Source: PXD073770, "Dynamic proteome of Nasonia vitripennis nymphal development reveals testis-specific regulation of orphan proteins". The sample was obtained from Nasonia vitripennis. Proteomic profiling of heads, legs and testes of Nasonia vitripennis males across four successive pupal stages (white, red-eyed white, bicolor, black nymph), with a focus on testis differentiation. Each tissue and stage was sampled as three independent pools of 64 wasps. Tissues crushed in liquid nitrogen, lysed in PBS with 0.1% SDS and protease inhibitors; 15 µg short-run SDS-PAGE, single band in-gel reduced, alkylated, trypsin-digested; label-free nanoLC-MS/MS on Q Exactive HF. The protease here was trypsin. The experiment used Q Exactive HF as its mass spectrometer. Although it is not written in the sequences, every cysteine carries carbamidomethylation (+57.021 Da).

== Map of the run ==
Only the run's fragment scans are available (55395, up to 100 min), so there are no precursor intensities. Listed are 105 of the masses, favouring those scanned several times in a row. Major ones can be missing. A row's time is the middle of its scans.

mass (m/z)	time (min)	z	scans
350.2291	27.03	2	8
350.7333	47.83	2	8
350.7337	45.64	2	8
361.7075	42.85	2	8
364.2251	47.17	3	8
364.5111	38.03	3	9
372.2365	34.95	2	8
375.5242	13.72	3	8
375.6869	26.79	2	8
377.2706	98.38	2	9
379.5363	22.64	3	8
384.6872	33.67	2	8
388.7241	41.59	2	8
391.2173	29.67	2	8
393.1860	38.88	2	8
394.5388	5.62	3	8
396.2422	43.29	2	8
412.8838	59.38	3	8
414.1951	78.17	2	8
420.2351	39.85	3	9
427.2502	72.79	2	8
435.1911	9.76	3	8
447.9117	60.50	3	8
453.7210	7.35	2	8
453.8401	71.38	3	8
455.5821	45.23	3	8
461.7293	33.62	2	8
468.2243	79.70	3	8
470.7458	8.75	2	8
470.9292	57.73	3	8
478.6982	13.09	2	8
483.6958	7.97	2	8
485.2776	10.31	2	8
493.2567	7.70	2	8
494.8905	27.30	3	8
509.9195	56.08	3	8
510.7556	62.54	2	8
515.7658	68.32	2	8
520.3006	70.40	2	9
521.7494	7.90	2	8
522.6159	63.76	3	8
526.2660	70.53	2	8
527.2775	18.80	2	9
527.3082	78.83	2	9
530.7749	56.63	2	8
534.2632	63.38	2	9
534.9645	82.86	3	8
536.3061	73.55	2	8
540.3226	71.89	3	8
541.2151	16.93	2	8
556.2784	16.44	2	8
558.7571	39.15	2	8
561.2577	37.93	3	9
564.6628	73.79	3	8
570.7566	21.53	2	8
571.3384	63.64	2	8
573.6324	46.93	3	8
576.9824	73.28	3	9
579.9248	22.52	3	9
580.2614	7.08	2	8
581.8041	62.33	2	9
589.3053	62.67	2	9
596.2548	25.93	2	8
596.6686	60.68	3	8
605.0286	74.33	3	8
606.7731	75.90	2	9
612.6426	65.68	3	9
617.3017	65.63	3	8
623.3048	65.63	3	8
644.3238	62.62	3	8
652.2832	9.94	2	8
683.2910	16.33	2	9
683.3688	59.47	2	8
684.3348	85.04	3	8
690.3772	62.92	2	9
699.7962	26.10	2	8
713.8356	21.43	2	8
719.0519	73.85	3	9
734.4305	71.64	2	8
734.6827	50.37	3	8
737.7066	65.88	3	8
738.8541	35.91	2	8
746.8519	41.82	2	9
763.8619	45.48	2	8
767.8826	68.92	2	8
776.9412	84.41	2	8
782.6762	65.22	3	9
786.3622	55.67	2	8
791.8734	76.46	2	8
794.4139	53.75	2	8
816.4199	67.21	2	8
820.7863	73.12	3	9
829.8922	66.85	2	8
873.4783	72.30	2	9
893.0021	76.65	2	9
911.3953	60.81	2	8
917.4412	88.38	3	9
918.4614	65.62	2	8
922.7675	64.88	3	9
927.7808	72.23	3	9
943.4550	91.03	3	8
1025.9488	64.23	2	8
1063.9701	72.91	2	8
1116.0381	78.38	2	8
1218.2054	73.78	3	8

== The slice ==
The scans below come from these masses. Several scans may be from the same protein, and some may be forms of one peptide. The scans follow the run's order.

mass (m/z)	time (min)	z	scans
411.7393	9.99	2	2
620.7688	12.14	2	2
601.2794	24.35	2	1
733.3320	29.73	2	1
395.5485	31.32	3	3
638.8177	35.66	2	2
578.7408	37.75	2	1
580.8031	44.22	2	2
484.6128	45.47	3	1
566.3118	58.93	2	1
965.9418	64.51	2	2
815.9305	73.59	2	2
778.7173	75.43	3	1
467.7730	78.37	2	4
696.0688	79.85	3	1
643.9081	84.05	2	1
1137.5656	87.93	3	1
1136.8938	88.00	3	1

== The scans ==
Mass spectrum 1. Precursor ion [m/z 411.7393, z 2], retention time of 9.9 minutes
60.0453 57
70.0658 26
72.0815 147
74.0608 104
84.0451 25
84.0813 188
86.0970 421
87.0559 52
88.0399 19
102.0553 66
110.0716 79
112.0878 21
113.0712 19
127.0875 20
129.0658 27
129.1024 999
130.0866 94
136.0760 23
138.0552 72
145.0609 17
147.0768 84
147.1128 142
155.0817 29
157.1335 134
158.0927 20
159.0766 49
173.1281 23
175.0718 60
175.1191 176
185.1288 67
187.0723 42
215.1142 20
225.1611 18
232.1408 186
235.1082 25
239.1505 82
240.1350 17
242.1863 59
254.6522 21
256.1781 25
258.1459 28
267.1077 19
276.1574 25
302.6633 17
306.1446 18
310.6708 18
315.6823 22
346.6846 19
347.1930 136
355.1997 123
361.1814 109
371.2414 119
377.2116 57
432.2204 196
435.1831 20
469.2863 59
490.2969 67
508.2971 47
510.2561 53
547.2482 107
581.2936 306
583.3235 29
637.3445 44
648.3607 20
Top candidate: KLAFSEK, 55%; anything else, 45%
Assignments: {"immonium S": 60.0453, "immonium E-H2O": 84.0451, "immonium K-NH3": 84.0813, "immonium L/I": 86.0970, "immonium E": 102.0553, "y1-H2O": 129.1024, "y1-NH3": 130.0866, "y1": 147.1128, "b2-NH3": 225.1611, "b2": 242.1863, "y2-H2O": 258.1459, "y2": 276.1574, "internal AFS": 306.1446, "y4": 510.2561, "y5": 581.2936}
Probably co-isolated: VRVNNTDAEGR/3 at m/z 410.88, with y1 175.1191, y2 232.1408, b2 256.1781, y3 361.1814, y4 432.2204, b4 469.2863, y5 547.2482

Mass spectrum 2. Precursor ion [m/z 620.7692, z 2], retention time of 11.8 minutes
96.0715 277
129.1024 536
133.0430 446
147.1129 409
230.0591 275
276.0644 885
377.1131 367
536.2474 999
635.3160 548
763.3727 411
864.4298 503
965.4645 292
Top candidate: CDTTQVCQTK, 99%
Assignments: {"y1-H2O": 129.1024, "a1": 133.0430, "y1": 147.1129, "b2": 276.0644, "b3": 377.1131, "y4": 536.2474, "y5": 635.3160, "y6": 763.3727, "y7": 864.4298, "y8": 965.4645}

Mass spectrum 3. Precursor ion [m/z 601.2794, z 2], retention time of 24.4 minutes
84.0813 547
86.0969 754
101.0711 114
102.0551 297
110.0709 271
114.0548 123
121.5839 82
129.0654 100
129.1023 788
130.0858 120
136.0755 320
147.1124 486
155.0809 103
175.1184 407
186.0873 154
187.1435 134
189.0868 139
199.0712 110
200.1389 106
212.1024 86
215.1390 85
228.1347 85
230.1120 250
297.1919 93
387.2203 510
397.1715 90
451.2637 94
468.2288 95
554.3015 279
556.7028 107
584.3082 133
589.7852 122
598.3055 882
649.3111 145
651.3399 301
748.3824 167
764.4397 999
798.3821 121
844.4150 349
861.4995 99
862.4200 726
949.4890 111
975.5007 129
Top candidate: TSSQM[Oxidation]AELYR, 99%
Assignments: {"immonium L/I": 86.0969, "immonium Q": 101.0711, "immonium E": 102.0551, "immonium Y": 136.0755, "y1": 175.1184, "b2": 189.0868, "y3": 451.2637, "y5": 651.3399, "y6": 798.3821}

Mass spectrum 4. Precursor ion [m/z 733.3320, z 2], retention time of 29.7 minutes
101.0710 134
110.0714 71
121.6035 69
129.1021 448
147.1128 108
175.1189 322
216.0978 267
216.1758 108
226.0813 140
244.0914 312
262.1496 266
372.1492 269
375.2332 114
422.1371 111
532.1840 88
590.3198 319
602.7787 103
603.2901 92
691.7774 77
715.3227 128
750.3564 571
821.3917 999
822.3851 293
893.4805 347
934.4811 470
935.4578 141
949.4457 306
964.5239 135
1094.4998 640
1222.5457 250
Top candidate: NEQCLACSQISR, 99%
Assignments: {"immonium Q": 101.0710, "y1": 175.1189, "a2": 216.0978, "b2-H2O": 226.0813, "b2": 244.0914, "y2": 262.1496, "b3": 372.1492, "y3": 375.2332, "b4": 532.1840, "y5": 590.3198, "y10-H2O²⁺": 602.7787, "y6": 750.3564, "y7": 821.3917, "y8": 934.4811, "y9": 1094.4998, "y10": 1222.5457}

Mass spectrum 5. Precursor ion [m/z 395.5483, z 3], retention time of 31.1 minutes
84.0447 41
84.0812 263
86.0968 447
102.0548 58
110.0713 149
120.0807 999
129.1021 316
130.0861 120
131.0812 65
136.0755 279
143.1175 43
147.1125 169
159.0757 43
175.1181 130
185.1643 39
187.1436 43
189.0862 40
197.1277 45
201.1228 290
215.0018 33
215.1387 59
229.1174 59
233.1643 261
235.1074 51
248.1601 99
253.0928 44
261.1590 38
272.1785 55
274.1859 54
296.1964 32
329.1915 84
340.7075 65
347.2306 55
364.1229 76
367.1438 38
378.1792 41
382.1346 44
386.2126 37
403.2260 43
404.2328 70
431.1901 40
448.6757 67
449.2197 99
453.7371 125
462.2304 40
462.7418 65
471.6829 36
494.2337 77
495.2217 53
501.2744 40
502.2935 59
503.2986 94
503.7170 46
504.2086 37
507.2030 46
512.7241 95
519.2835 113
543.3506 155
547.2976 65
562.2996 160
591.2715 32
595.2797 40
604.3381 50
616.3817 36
Top candidate: FLEDHPVVTK, 99%
Assignments: {"immonium E-H2O": 84.0447, "immonium K-NH3": 84.0812, "immonium L/I": 86.0968, "immonium E": 102.0548, "immonium H": 110.0713, "immonium F": 120.0807, "y1-H2O": 129.1021, "y1-NH3": 130.0861, "y1": 147.1125, "internal PV": 197.1277, "internal VT": 201.1228, "y4-NH3²⁺": 215.1387, "a2": 233.1643, "y2": 248.1601, "internal DH": 253.0928, "b2": 261.1590, "y5²⁺": 272.1785, "internal PVV": 296.1964, "y6²⁺": 340.7075, "y3": 347.2306, "internal EDH-H2O": 364.1229, "internal EDH": 382.1346, "y8-H2O²⁺": 453.7371, "y8²⁺": 462.7418, "internal LEDH": 495.2217, "y9²⁺": 519.2835, "y5": 543.3506}

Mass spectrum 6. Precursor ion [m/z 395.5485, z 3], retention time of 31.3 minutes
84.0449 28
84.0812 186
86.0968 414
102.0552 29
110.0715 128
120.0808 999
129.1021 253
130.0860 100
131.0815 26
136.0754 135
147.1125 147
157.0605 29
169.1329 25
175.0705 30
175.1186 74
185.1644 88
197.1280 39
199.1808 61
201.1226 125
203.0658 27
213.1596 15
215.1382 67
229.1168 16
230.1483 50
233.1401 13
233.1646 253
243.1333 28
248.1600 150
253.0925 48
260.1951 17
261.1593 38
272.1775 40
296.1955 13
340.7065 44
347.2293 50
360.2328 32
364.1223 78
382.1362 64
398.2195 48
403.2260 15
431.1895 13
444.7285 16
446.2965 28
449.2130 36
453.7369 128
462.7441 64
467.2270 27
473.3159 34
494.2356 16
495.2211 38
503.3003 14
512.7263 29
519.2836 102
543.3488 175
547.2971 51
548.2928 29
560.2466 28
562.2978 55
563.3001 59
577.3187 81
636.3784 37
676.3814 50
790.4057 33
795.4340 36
Same precursor as scan 5 and at about the same time. Shared peaks include that scan's y1, y2, y3, y5, y5²⁺, y6²⁺, y8²⁺ and y9²⁺.
Top candidate: FLEDHPVVTK, 99%
Assignments: {"immonium E-H2O": 84.0449, "immonium K-NH3": 84.0812, "immonium L/I": 86.0968, "immonium E": 102.0552, "immonium H": 110.0715, "immonium F": 120.0808, "y1-H2O": 129.1021, "y1-NH3": 130.0860, "y1": 147.1125, "internal PV-CO": 169.1329, "internal PV": 197.1280, "internal VT": 201.1226, "y4-NH3²⁺": 215.1382, "y2-H2O": 230.1483, "a2": 233.1646, "internal LE": 243.1333, "y2": 248.1600, "internal DH": 253.0925, "b2": 261.1593, "y5²⁺": 272.1775, "internal PVV": 296.1955, "y6²⁺": 340.7065, "y3": 347.2293, "internal EDH-H2O": 364.1223, "internal EDH": 382.1362, "y7²⁺": 398.2195, "y4": 446.2965, "internal DHPV": 449.2130, "y8-H2O²⁺": 453.7369, "y8²⁺": 462.7441, "internal LEDH": 495.2211, "y9²⁺": 519.2836, "y5": 543.3488, "y7": 795.4340}

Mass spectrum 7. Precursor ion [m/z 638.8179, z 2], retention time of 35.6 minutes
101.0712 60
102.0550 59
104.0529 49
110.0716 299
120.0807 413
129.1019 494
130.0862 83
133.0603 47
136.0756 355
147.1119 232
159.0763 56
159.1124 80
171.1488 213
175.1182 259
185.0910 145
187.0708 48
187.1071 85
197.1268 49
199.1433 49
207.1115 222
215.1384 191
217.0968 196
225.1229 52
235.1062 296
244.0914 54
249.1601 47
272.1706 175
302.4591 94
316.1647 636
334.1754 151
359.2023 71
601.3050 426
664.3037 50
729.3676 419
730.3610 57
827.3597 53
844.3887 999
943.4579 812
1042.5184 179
Top candidate: FSVVDQGNASPR, 99%
Assignments: {"immonium Q": 101.0712, "immonium F": 120.0807, "internal AS": 159.0763, "internal SV-CO": 159.1124, "internal VV-CO": 171.1488, "y1": 175.1182, "internal SP": 185.0910, "internal SV": 187.1071, "internal VV": 199.1433, "a2": 207.1115, "b2-H2O": 217.0968, "b2": 235.1062, "internal DQ": 244.0914, "y2": 272.1706, "b3-H2O": 316.1647, "b3": 334.1754, "y3": 359.2023, "y6": 601.3050, "y7": 729.3676, "y8-NH3": 827.3597, "y8": 844.3887, "y9": 943.4579, "y10": 1042.5184}

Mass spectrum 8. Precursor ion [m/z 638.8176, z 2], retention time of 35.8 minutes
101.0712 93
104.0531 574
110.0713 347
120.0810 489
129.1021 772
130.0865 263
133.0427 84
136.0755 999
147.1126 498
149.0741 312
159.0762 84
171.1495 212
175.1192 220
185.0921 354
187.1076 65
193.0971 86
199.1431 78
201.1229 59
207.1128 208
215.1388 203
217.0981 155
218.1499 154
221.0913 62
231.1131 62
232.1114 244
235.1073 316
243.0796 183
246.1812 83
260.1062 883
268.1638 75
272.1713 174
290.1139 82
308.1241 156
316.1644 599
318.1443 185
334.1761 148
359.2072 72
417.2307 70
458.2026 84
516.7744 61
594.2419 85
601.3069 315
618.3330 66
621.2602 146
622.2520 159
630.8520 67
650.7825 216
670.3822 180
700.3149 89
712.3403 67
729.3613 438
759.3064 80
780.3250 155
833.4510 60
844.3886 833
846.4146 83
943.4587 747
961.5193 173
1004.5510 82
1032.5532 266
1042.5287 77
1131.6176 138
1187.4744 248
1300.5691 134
Same precursor as scan 7 and at about the same time. Recurring here: scan 7's y1, y2, y3, y6, y7, y8, y9 and y10.
Top candidate: FSVVDQGNASPR, 99%
Assignments: {"immonium Q": 101.0712, "immonium F": 120.0810, "y1": 175.1192, "a2": 207.1128, "b2-H2O": 217.0981, "b2": 235.1073, "y2": 272.1713, "b3-H2O": 316.1644, "b3": 334.1761, "y3": 359.2072, "y6": 601.3069, "y7-NH3": 712.3403, "y7": 729.3613, "y8": 844.3886, "y9": 943.4587, "y10": 1042.5287}

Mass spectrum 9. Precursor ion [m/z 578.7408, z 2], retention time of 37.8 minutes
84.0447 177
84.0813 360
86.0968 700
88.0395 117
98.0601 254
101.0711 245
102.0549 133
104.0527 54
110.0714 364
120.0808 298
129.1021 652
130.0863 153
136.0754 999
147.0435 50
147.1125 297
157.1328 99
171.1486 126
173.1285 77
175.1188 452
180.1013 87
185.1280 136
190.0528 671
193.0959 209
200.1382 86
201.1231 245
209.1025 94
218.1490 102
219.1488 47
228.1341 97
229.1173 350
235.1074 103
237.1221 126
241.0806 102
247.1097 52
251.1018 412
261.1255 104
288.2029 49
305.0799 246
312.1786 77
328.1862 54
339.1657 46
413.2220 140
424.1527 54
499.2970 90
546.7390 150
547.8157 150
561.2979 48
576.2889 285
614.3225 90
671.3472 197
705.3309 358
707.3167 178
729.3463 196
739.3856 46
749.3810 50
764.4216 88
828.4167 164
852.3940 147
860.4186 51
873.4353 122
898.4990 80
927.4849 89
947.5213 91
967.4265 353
Top candidate: [Acetyl]-M[Oxidation]DFEYTHR, 99%
Assignments: {"immonium E-H2O": 84.0447, "immonium D": 88.0395, "immonium E": 102.0549, "immonium M": 104.0527, "immonium H": 110.0714, "immonium F": 120.0808, "immonium Y": 136.0754, "y1": 175.1188, "b1": 190.0528, "b2-CH4SO": 241.0806, "b2": 305.0799, "y2": 312.1786, "y3": 413.2220, "a3": 424.1527, "p-CH4SO²⁺": 546.7390, "y4": 576.2889, "y5": 705.3309, "y6": 852.3940, "y7": 967.4265}
Probably co-isolated: VEVVDDAPGVR/2 at m/z 578.31, with b2 229.1173, b3 328.1862, y5 499.2970, y6 614.3225, y8 828.4167, y9 927.4849

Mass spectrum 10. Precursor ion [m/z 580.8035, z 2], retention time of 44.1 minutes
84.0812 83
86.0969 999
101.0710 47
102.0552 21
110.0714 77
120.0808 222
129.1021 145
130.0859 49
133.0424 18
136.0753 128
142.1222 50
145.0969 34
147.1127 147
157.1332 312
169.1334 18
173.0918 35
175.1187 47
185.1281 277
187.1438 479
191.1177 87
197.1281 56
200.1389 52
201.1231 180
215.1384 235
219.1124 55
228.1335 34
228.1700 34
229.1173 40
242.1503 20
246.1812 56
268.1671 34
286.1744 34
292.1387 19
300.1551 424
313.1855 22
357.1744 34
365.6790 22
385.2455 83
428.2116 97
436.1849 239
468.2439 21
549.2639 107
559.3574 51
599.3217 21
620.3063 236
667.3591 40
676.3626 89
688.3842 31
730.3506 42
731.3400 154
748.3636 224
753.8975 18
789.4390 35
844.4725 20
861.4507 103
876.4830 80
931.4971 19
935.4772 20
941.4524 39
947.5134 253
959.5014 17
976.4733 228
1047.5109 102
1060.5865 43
Top candidate: LADIQAICEK, 99%
Assignments: {"immonium K-NH3": 84.0812, "immonium L/I": 86.0969, "immonium Q": 101.0710, "immonium E": 102.0552, "y1-H2O": 129.1021, "y1-NH3": 130.0859, "immonium C(cam)": 133.0424, "y1": 147.1127, "a2": 157.1332, "b2": 185.1281, "internal DI-CO": 201.1231, "internal DI": 229.1173, "internal IQ": 242.1503, "b3": 300.1551, "internal IQA": 313.1855, "internal DIQ": 357.1744, "y6-H2O²⁺": 365.6790, "internal ADIQ": 428.2116, "y3": 436.1849, "y4": 549.2639, "y5": 620.3063, "y6-H2O": 730.3506, "y6-NH3": 731.3400, "y6": 748.3636, "y7": 861.4507, "y8": 976.4733, "y9": 1047.5109}

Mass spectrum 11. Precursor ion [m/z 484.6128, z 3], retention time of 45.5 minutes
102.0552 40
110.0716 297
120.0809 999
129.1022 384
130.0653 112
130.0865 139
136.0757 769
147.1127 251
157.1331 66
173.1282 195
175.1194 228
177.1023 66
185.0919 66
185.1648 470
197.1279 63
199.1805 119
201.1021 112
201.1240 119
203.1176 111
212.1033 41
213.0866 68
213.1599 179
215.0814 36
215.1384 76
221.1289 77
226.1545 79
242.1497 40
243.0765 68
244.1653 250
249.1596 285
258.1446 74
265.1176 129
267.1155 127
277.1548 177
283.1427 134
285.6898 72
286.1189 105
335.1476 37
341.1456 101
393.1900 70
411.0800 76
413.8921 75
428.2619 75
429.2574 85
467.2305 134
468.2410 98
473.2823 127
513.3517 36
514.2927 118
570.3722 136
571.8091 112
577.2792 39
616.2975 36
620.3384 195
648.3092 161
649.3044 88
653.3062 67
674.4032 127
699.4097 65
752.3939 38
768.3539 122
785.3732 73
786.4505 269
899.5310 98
Top candidate: LVPDGALSEGPLKR, 99%
Assignments: {"immonium E": 102.0552, "y1": 175.1194, "a2": 185.1648, "b2": 213.1599, "internal GAL": 242.1497, "y5²⁺": 285.6898, "internal PDGA": 341.1456, "y12³⁺": 413.8921, "y4": 513.3517, "y10²⁺": 514.2927, "y5": 570.3722, "y11²⁺": 571.8091, "y12²⁺": 620.3384, "y6": 699.4097, "y7": 786.4505, "y8": 899.5310}

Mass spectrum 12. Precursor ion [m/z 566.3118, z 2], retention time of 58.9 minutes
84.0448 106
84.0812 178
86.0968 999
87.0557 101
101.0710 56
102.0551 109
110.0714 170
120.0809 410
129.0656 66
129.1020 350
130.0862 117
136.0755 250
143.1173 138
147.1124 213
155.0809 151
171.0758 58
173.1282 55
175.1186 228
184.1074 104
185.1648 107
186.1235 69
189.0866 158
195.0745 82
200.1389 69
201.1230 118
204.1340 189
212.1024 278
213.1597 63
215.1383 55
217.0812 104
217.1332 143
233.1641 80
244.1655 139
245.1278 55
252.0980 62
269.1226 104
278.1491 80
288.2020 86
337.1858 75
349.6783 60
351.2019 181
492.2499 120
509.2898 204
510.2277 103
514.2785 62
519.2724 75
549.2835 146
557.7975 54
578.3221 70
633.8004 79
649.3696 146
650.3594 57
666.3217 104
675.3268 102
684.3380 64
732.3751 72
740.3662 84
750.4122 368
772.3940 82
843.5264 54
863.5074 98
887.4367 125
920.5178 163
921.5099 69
Top candidate: NPGITANIFGK, 99%
Assignments: {"immonium K-NH3": 84.0812, "immonium L/I": 86.0968, "a1": 87.0557, "immonium F": 120.0809, "y1-H2O": 129.1020, "y1-NH3": 130.0862, "y1": 147.1124, "internal PG": 155.0809, "a2": 184.1074, "y2-H2O": 186.1235, "b2-NH3": 195.0745, "y2": 204.1340, "b2": 212.1024, "internal IT": 215.1383, "b3-NH3": 252.0980, "b3": 269.1226, "y3": 351.2019, "y10²⁺": 509.2898, "p-NH3²⁺": 557.7975, "y6": 649.3696, "y7": 750.4122, "y9": 920.5178}

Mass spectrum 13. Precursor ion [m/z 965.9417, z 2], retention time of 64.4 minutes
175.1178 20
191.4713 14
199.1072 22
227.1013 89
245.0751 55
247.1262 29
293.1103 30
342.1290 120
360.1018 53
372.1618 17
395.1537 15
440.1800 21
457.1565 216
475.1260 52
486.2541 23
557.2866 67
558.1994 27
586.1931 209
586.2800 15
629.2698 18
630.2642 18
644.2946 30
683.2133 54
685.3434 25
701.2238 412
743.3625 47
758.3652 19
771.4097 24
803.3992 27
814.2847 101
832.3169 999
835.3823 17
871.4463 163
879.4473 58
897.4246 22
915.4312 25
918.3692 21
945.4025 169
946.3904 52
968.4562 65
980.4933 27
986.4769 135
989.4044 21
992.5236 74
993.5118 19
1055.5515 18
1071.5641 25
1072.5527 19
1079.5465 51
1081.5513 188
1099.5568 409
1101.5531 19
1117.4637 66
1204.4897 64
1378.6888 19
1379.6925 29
Top candidate: DLKEAQETALPEDDEDL, 90%
Assignments: {"internal PE-CO": 199.1072, "internal PE": 227.1013, "internal ED": 245.0751, "y2": 247.1262, "internal PED": 342.1290, "internal EDD": 360.1018, "internal PEDD": 457.1565, "internal DDED": 475.1260, "b4": 486.2541, "b5": 557.2866, "internal PEDDE": 586.1931, "b6": 685.3434, "internal PEDDED": 701.2238, "y7": 832.3169, "b8-H2O": 897.4246, "b8": 915.4312, "y8": 945.4025, "b9-H2O": 968.4562, "b9": 986.4769, "a10": 1071.5641, "b10-H2O": 1081.5513, "b10": 1099.5568, "y10": 1117.4637}

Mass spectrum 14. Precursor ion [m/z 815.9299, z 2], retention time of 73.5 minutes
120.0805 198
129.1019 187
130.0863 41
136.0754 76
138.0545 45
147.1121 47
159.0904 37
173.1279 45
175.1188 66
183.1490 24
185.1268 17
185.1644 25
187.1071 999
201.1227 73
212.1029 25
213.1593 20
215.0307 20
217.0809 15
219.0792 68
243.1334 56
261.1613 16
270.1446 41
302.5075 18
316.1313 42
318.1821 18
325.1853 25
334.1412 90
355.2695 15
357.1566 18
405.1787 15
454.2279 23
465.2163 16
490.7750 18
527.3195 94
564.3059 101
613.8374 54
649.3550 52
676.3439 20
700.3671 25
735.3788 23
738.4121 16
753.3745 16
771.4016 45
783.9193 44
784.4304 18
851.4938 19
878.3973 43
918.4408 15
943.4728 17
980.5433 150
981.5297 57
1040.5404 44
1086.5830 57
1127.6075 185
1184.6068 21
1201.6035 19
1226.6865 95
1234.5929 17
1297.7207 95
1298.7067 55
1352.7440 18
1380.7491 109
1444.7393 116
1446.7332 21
Top candidate: KLIGDPNLEFVAM[Oxidation]PA, 99%
Assignments: {"immonium F": 120.0805, "y2": 187.1071, "internal PN": 212.1029, "internal AM[Oxidation]": 219.0792, "internal LE": 243.1334, "y3-CH4SO": 270.1446, "y3-H2O": 316.1313, "internal FVA": 318.1821, "internal PNL": 325.1853, "y3": 334.1412, "b3": 355.2695, "y4": 405.1787, "internal PNLE": 454.2279, "internal FVAM[Oxidation]": 465.2163, "b9²⁺": 490.7750, "b5": 527.3195, "b10²⁺": 564.3059, "b11²⁺": 613.8374, "b12²⁺": 649.3550, "internal PNLEFV": 700.3671, "b7": 738.4121, "b14²⁺": 771.4016, "b8": 851.4938, "b9": 980.5433, "y10-CH4SO": 1040.5404, "b10": 1127.6075, "b11": 1226.6865, "b12": 1297.7207, "b13-CH4SO": 1380.7491, "b13": 1444.7393}

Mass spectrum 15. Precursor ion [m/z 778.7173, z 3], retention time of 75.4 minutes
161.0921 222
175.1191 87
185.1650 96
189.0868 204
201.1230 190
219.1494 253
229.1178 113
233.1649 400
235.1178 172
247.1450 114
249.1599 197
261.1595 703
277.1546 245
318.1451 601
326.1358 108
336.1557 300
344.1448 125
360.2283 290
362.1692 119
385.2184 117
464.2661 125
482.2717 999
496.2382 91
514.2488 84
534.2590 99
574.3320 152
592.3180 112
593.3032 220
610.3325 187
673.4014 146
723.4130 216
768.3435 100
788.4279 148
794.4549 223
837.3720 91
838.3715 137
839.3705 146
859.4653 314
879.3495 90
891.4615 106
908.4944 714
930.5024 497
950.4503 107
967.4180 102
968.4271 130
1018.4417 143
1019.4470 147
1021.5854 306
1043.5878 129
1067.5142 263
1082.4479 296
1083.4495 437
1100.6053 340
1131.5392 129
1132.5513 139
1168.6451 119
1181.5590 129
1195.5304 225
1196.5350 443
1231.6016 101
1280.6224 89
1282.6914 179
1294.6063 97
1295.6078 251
Top candidate: TSFVDASNTENFINAIQPHTK, 99%
Assignments: {"a2": 161.0921, "b2": 189.0868, "b3-H2O": 318.1451, "b3": 336.1557, "internal FVD": 362.1692, "y3": 385.2184, "y4-H2O": 464.2661, "y4": 482.2717, "y5-H2O": 592.3180, "y5-NH3": 593.3032, "y5": 610.3325, "y6": 723.4130, "y7": 794.4549, "y8-NH3": 891.4615, "y8": 908.4944, "y9": 1021.5854, "y10": 1168.6451, "y11": 1282.6914}

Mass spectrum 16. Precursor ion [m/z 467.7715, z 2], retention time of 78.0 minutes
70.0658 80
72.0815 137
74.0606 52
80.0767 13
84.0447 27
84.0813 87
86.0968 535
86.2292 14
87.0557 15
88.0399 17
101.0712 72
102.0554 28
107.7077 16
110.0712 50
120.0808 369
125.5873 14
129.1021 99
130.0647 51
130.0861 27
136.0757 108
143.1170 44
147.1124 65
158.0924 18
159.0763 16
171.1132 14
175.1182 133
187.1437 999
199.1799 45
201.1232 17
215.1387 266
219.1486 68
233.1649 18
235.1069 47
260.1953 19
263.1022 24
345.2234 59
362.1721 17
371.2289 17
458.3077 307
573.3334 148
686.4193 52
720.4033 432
Top candidate: TLFDLGLR, 99%
Assignments: {"a1": 74.0606, "immonium L/I": 86.0968, "immonium D": 88.0399, "immonium F": 120.0808, "internal LG-CO": 143.1170, "y1-NH3": 158.0924, "internal LG": 171.1132, "y1": 175.1182, "a2": 187.1437, "b2": 215.1387, "internal FD-CO": 235.1069, "internal FD": 263.1022, "y3": 345.2234, "y4": 458.3077, "y5": 573.3334, "y6": 720.4033}

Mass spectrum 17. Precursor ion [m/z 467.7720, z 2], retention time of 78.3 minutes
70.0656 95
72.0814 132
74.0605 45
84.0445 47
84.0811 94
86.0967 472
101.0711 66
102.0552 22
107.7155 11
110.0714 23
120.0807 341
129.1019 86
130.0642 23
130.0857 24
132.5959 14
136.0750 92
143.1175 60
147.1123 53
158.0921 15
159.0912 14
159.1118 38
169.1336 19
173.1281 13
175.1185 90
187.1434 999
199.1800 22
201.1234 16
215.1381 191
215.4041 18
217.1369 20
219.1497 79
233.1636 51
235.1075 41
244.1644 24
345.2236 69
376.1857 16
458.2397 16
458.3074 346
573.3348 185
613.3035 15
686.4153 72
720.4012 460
The same precursor as scan 16 and at about the same time. Recurring here: scan 16's b2, y1, y3, y4, y5 and y6.
Top candidate: TLFDLGLR, 99%
Assignments: {"a1": 74.0605, "immonium L/I": 86.0967, "immonium F": 120.0807, "y1-NH3": 158.0921, "y1": 175.1185, "a2": 187.1434, "b2": 215.1381, "y3": 345.2236, "internal LFD": 376.1857, "y4": 458.3074, "y5": 573.3348, "y6": 720.4012}

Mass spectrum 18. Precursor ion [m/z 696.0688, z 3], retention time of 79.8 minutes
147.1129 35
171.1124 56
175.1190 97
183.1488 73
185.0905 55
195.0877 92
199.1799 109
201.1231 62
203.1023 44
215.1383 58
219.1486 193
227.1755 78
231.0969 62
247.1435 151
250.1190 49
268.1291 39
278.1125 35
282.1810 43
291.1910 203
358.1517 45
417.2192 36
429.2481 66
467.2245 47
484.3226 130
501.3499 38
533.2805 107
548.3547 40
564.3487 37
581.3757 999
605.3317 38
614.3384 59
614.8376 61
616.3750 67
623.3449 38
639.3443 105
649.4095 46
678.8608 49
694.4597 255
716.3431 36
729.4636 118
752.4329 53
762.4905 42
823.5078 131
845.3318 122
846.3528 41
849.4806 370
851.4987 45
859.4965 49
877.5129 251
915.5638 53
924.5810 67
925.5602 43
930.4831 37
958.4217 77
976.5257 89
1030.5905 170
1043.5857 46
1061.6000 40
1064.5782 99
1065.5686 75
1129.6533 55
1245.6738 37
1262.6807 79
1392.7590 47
Top candidate: LLALHTIDPSTTELPPVLR, 99%
Assignments: {"y1": 175.1190, "internal PS": 185.0905, "a2": 199.1799, "internal TT": 203.1023, "internal TI": 215.1383, "b2": 227.1755, "internal TE": 231.0969, "y5²⁺": 291.1910, "internal HTID": 467.2245, "y4": 484.3226, "b5": 548.3547, "y5-NH3": 564.3487, "y5": 581.3757, "b12-H2O²⁺": 623.3449, "b6": 649.4095, "y6": 694.4597, "b7": 762.4905, "y7": 823.5078, "b8-H2O": 859.4965, "b8": 877.5129, "b10-H2O": 1043.5857, "b10": 1061.6000, "b12-H2O": 1245.6738}
Probably co-isolated: GHYTEGAELVDSVLDVVRK/3 at m/z 696.36, with y1 147.1129, b2 195.0877, b3 358.1517, y4 501.3499, y5 616.3750, y6 729.4636, y8 915.5638, b9 958.4217, y9 1030.5905, y10 1129.6533

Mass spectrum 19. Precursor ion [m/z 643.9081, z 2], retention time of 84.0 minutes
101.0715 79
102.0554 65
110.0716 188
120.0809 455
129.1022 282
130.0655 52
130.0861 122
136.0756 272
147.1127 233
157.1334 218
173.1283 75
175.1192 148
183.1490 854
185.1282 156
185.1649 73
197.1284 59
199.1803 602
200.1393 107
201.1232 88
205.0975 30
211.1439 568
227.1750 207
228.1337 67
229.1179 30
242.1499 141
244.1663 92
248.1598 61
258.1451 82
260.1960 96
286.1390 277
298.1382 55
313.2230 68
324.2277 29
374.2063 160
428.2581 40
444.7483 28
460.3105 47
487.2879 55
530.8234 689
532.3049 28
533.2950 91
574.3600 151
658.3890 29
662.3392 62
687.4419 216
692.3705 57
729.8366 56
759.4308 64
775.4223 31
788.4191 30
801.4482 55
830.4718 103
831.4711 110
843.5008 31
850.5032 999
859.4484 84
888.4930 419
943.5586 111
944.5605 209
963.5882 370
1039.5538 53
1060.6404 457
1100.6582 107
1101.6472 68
Top candidate: LLPLYINSLLK, 99%
Assignments: {"y1-H2O": 129.1022, "y1-NH3": 130.0861, "immonium Y": 136.0756, "y1": 147.1127, "internal SL-CO": 173.1283, "internal LP-CO": 183.1490, "a2": 199.1803, "internal IN-CO": 200.1393, "internal SL": 201.1232, "internal LP": 211.1439, "b2": 227.1750, "internal IN": 228.1337, "y2": 260.1960, "b3": 324.2277, "internal PLY": 374.2063, "y4": 460.3105, "internal LPLY": 487.2879, "y9²⁺": 530.8234, "y5": 574.3600, "y6": 687.4419, "y7": 850.5032, "y8": 963.5882, "y9": 1060.6404}

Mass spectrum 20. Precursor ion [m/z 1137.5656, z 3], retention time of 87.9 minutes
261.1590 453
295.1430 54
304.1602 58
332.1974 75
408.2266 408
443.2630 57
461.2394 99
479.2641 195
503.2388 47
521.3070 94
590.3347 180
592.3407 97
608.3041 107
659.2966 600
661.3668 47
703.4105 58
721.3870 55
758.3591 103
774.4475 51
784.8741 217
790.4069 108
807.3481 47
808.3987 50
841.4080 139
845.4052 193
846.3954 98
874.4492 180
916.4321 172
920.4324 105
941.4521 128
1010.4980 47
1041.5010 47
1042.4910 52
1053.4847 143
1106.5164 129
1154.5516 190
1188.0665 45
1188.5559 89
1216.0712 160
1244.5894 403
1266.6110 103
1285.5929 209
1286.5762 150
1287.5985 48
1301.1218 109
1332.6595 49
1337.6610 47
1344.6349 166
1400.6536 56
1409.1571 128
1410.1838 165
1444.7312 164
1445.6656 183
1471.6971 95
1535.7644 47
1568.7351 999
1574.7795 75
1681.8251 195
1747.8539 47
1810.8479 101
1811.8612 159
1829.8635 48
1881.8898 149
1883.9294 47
Top candidate: IFFLAESLGGYESLAELPSVMTHASVPEEER as its M+2 isotope, 99%
Assignments: {"b2": 261.1590, "internal FF": 295.1430, "y2": 304.1602, "internal FLA": 332.1974, "b3": 408.2266, "internal FLAE": 461.2394, "internal FFLA": 479.2641, "b4": 521.3070, "b5": 592.3407, "y5": 659.2966, "b6": 721.3870, "y6": 758.3591, "y14²⁺": 784.8741, "b7-H2O": 790.4069, "y15²⁺": 841.4080, "y7": 845.4052, "y8": 916.4321, "y17²⁺": 941.4521, "y19²⁺": 1041.5010, "y9": 1053.4847, "y10": 1154.5516, "y22²⁺": 1216.0712, "y23²⁺": 1244.5894, "y11": 1285.5929, "y24²⁺": 1301.1218, "y25²⁺": 1344.6349, "y26-NH3²⁺": 1400.6536, "y26²⁺": 1409.1571, "y13": 1471.6971, "y14": 1568.7351, "y29²⁺": 1574.7795, "y15": 1681.8251, "y16": 1810.8479, "y16 13C": 1811.8612, "y17": 1881.8898}

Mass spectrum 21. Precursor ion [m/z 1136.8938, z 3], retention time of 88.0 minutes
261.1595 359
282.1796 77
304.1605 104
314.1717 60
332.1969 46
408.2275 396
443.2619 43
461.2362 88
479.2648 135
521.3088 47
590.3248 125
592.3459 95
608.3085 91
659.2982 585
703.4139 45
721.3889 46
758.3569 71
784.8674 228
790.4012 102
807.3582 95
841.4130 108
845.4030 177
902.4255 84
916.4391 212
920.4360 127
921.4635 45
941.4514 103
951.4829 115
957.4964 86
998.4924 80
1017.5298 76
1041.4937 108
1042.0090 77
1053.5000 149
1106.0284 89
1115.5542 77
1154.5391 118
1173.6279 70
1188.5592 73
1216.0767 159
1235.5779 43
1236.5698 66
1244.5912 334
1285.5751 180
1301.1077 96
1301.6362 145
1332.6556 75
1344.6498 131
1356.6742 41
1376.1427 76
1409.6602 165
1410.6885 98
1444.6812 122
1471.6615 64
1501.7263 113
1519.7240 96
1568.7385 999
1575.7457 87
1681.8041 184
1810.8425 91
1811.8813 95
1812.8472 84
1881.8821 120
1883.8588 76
Top candidate: IFFLAESLGGYESLAELPSVMTHASVPEEER, 99%
Assignments: {"b2": 261.1595, "y2": 304.1605, "internal LAE": 314.1717, "internal FLA": 332.1969, "b3": 408.2275, "internal FLAE": 461.2362, "internal FFLA": 479.2648, "b4": 521.3088, "b5": 592.3459, "y5": 659.2982, "b6": 721.3889, "y6": 758.3569, "y14²⁺": 784.8674, "b7-H2O": 790.4012, "y15²⁺": 841.4130, "y7": 845.4030, "y8": 916.4391, "y17²⁺": 941.4514, "b10-H2O": 1017.5298, "y19²⁺": 1041.4937, "y9": 1053.5000, "y20²⁺": 1106.0284, "y10": 1154.5391, "y22²⁺": 1216.0767, "y23-H2O²⁺": 1235.5779, "y23²⁺": 1244.5912, "y11": 1285.5751, "y24²⁺": 1301.1077, "y25²⁺": 1344.6498, "y27²⁺": 1444.6812, "y13": 1471.6615, "y14": 1568.7385, "y15": 1681.8041, "y16": 1810.8425, "y17": 1881.8821}

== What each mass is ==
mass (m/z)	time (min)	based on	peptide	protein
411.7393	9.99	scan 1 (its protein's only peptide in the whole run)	KLAFSEK (uncertain)	Endonuclease-reverse transcriptase (A0A7M7Q0W2), if the peptide is right (rests on one peptide)
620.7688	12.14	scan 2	CDTTQVCQTK	Choline transporter-like protein (A0A7M7LJ67)
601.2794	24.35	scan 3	TSSQM[Oxidation]AELYR	Protein transport protein Sec24C (A0A7M7H476)
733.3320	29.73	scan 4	NEQCLACSQISR	NEDD8-activating enzyme E1 catalytic subunit (A0A7M7HGA5)
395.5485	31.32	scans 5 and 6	FLEDHPVVTK	cystathionine gamma-lyase (A0A7M7G3L7)
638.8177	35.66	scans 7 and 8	FSVVDQGNASPR	Protein transport protein Sec24C (A0A7M7H476)
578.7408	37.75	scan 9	[Acetyl]-M[Oxidation]DFEYTHR	NEDD8-activating enzyme E1 catalytic subunit (A0A7M7HGA5)
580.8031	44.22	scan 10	LADIQAICEK	cystathionine gamma-lyase (A0A7M7G3L7)
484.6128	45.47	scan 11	LVPDGALSEGPLKR	Choline transporter-like protein (A0A7M7LJ67)
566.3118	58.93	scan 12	NPGITANIFGK	NEDD8-activating enzyme E1 catalytic subunit (A0A7M7HGA5)
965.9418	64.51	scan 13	DLKEAQETALPEDDEDL	GTP-binding nuclear protein (A0A7M7T8U8)
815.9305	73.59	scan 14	KLIGDPNLEFVAM[Oxidation]PA	GTP-binding nuclear protein (A0A7M7T8U8)
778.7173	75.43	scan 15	TSFVDASNTENFINAIQPHTK	cystathionine gamma-lyase (A0A7M7G3L7)
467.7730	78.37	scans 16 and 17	TLFDLGLR	NEDD8-activating enzyme E1 catalytic subunit (A0A7M7HGA5)
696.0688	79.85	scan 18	LLALHTIDPSTTELPPVLR	Protein transport protein Sec24C (A0A7M7H476)
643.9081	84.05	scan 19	LLPLYINSLLK	Protein transport protein Sec24C (A0A7M7H476)
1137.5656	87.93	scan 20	IFFLAESLGGYESLAELPSVMTHASVPEEER as its M+2 isotope	cystathionine gamma-lyase (A0A7M7G3L7)
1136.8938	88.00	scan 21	IFFLAESLGGYESLAELPSVMTHASVPEEER	cystathionine gamma-lyase (A0A7M7G3L7)

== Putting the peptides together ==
- Scans 2 and 11: 2 peptides of Choline transporter-like protein (A0A7M7LJ67). These scans cover residues 17-30 and 102-111 of its 664 residues.
- Scans 3, 7, 8, 18 and 19: 4 peptides of Protein transport protein Sec24C (100116665, A0A7M7H476). These scans cover residues 468-479, 938-947, 1010-1020 and 1058-1076 of its 1201 residues.
- Scans 4, 9, 12, 16 and 17: 4 peptides of NEDD8-activating enzyme E1 catalytic subunit (100117161, A0A7M7HGA5). These scans cover residues 1-8, 331-342, 370-380 and 403-410 of its 434 residues.
- Scans 5, 6, 10, 15, 20 and 21: 4 peptides of cystathionine gamma-lyase (100116486, A0A7M7G3L7). These scans cover residues 123-143, 157-166, 271-280 and 323-353 of its 388 residues.
- Scans 13 and 14: 2 peptides of GTP-binding nuclear protein (100114116, A0A7M7T8U8). These scans cover residues 166-180 and 199-215 of its 215 residues.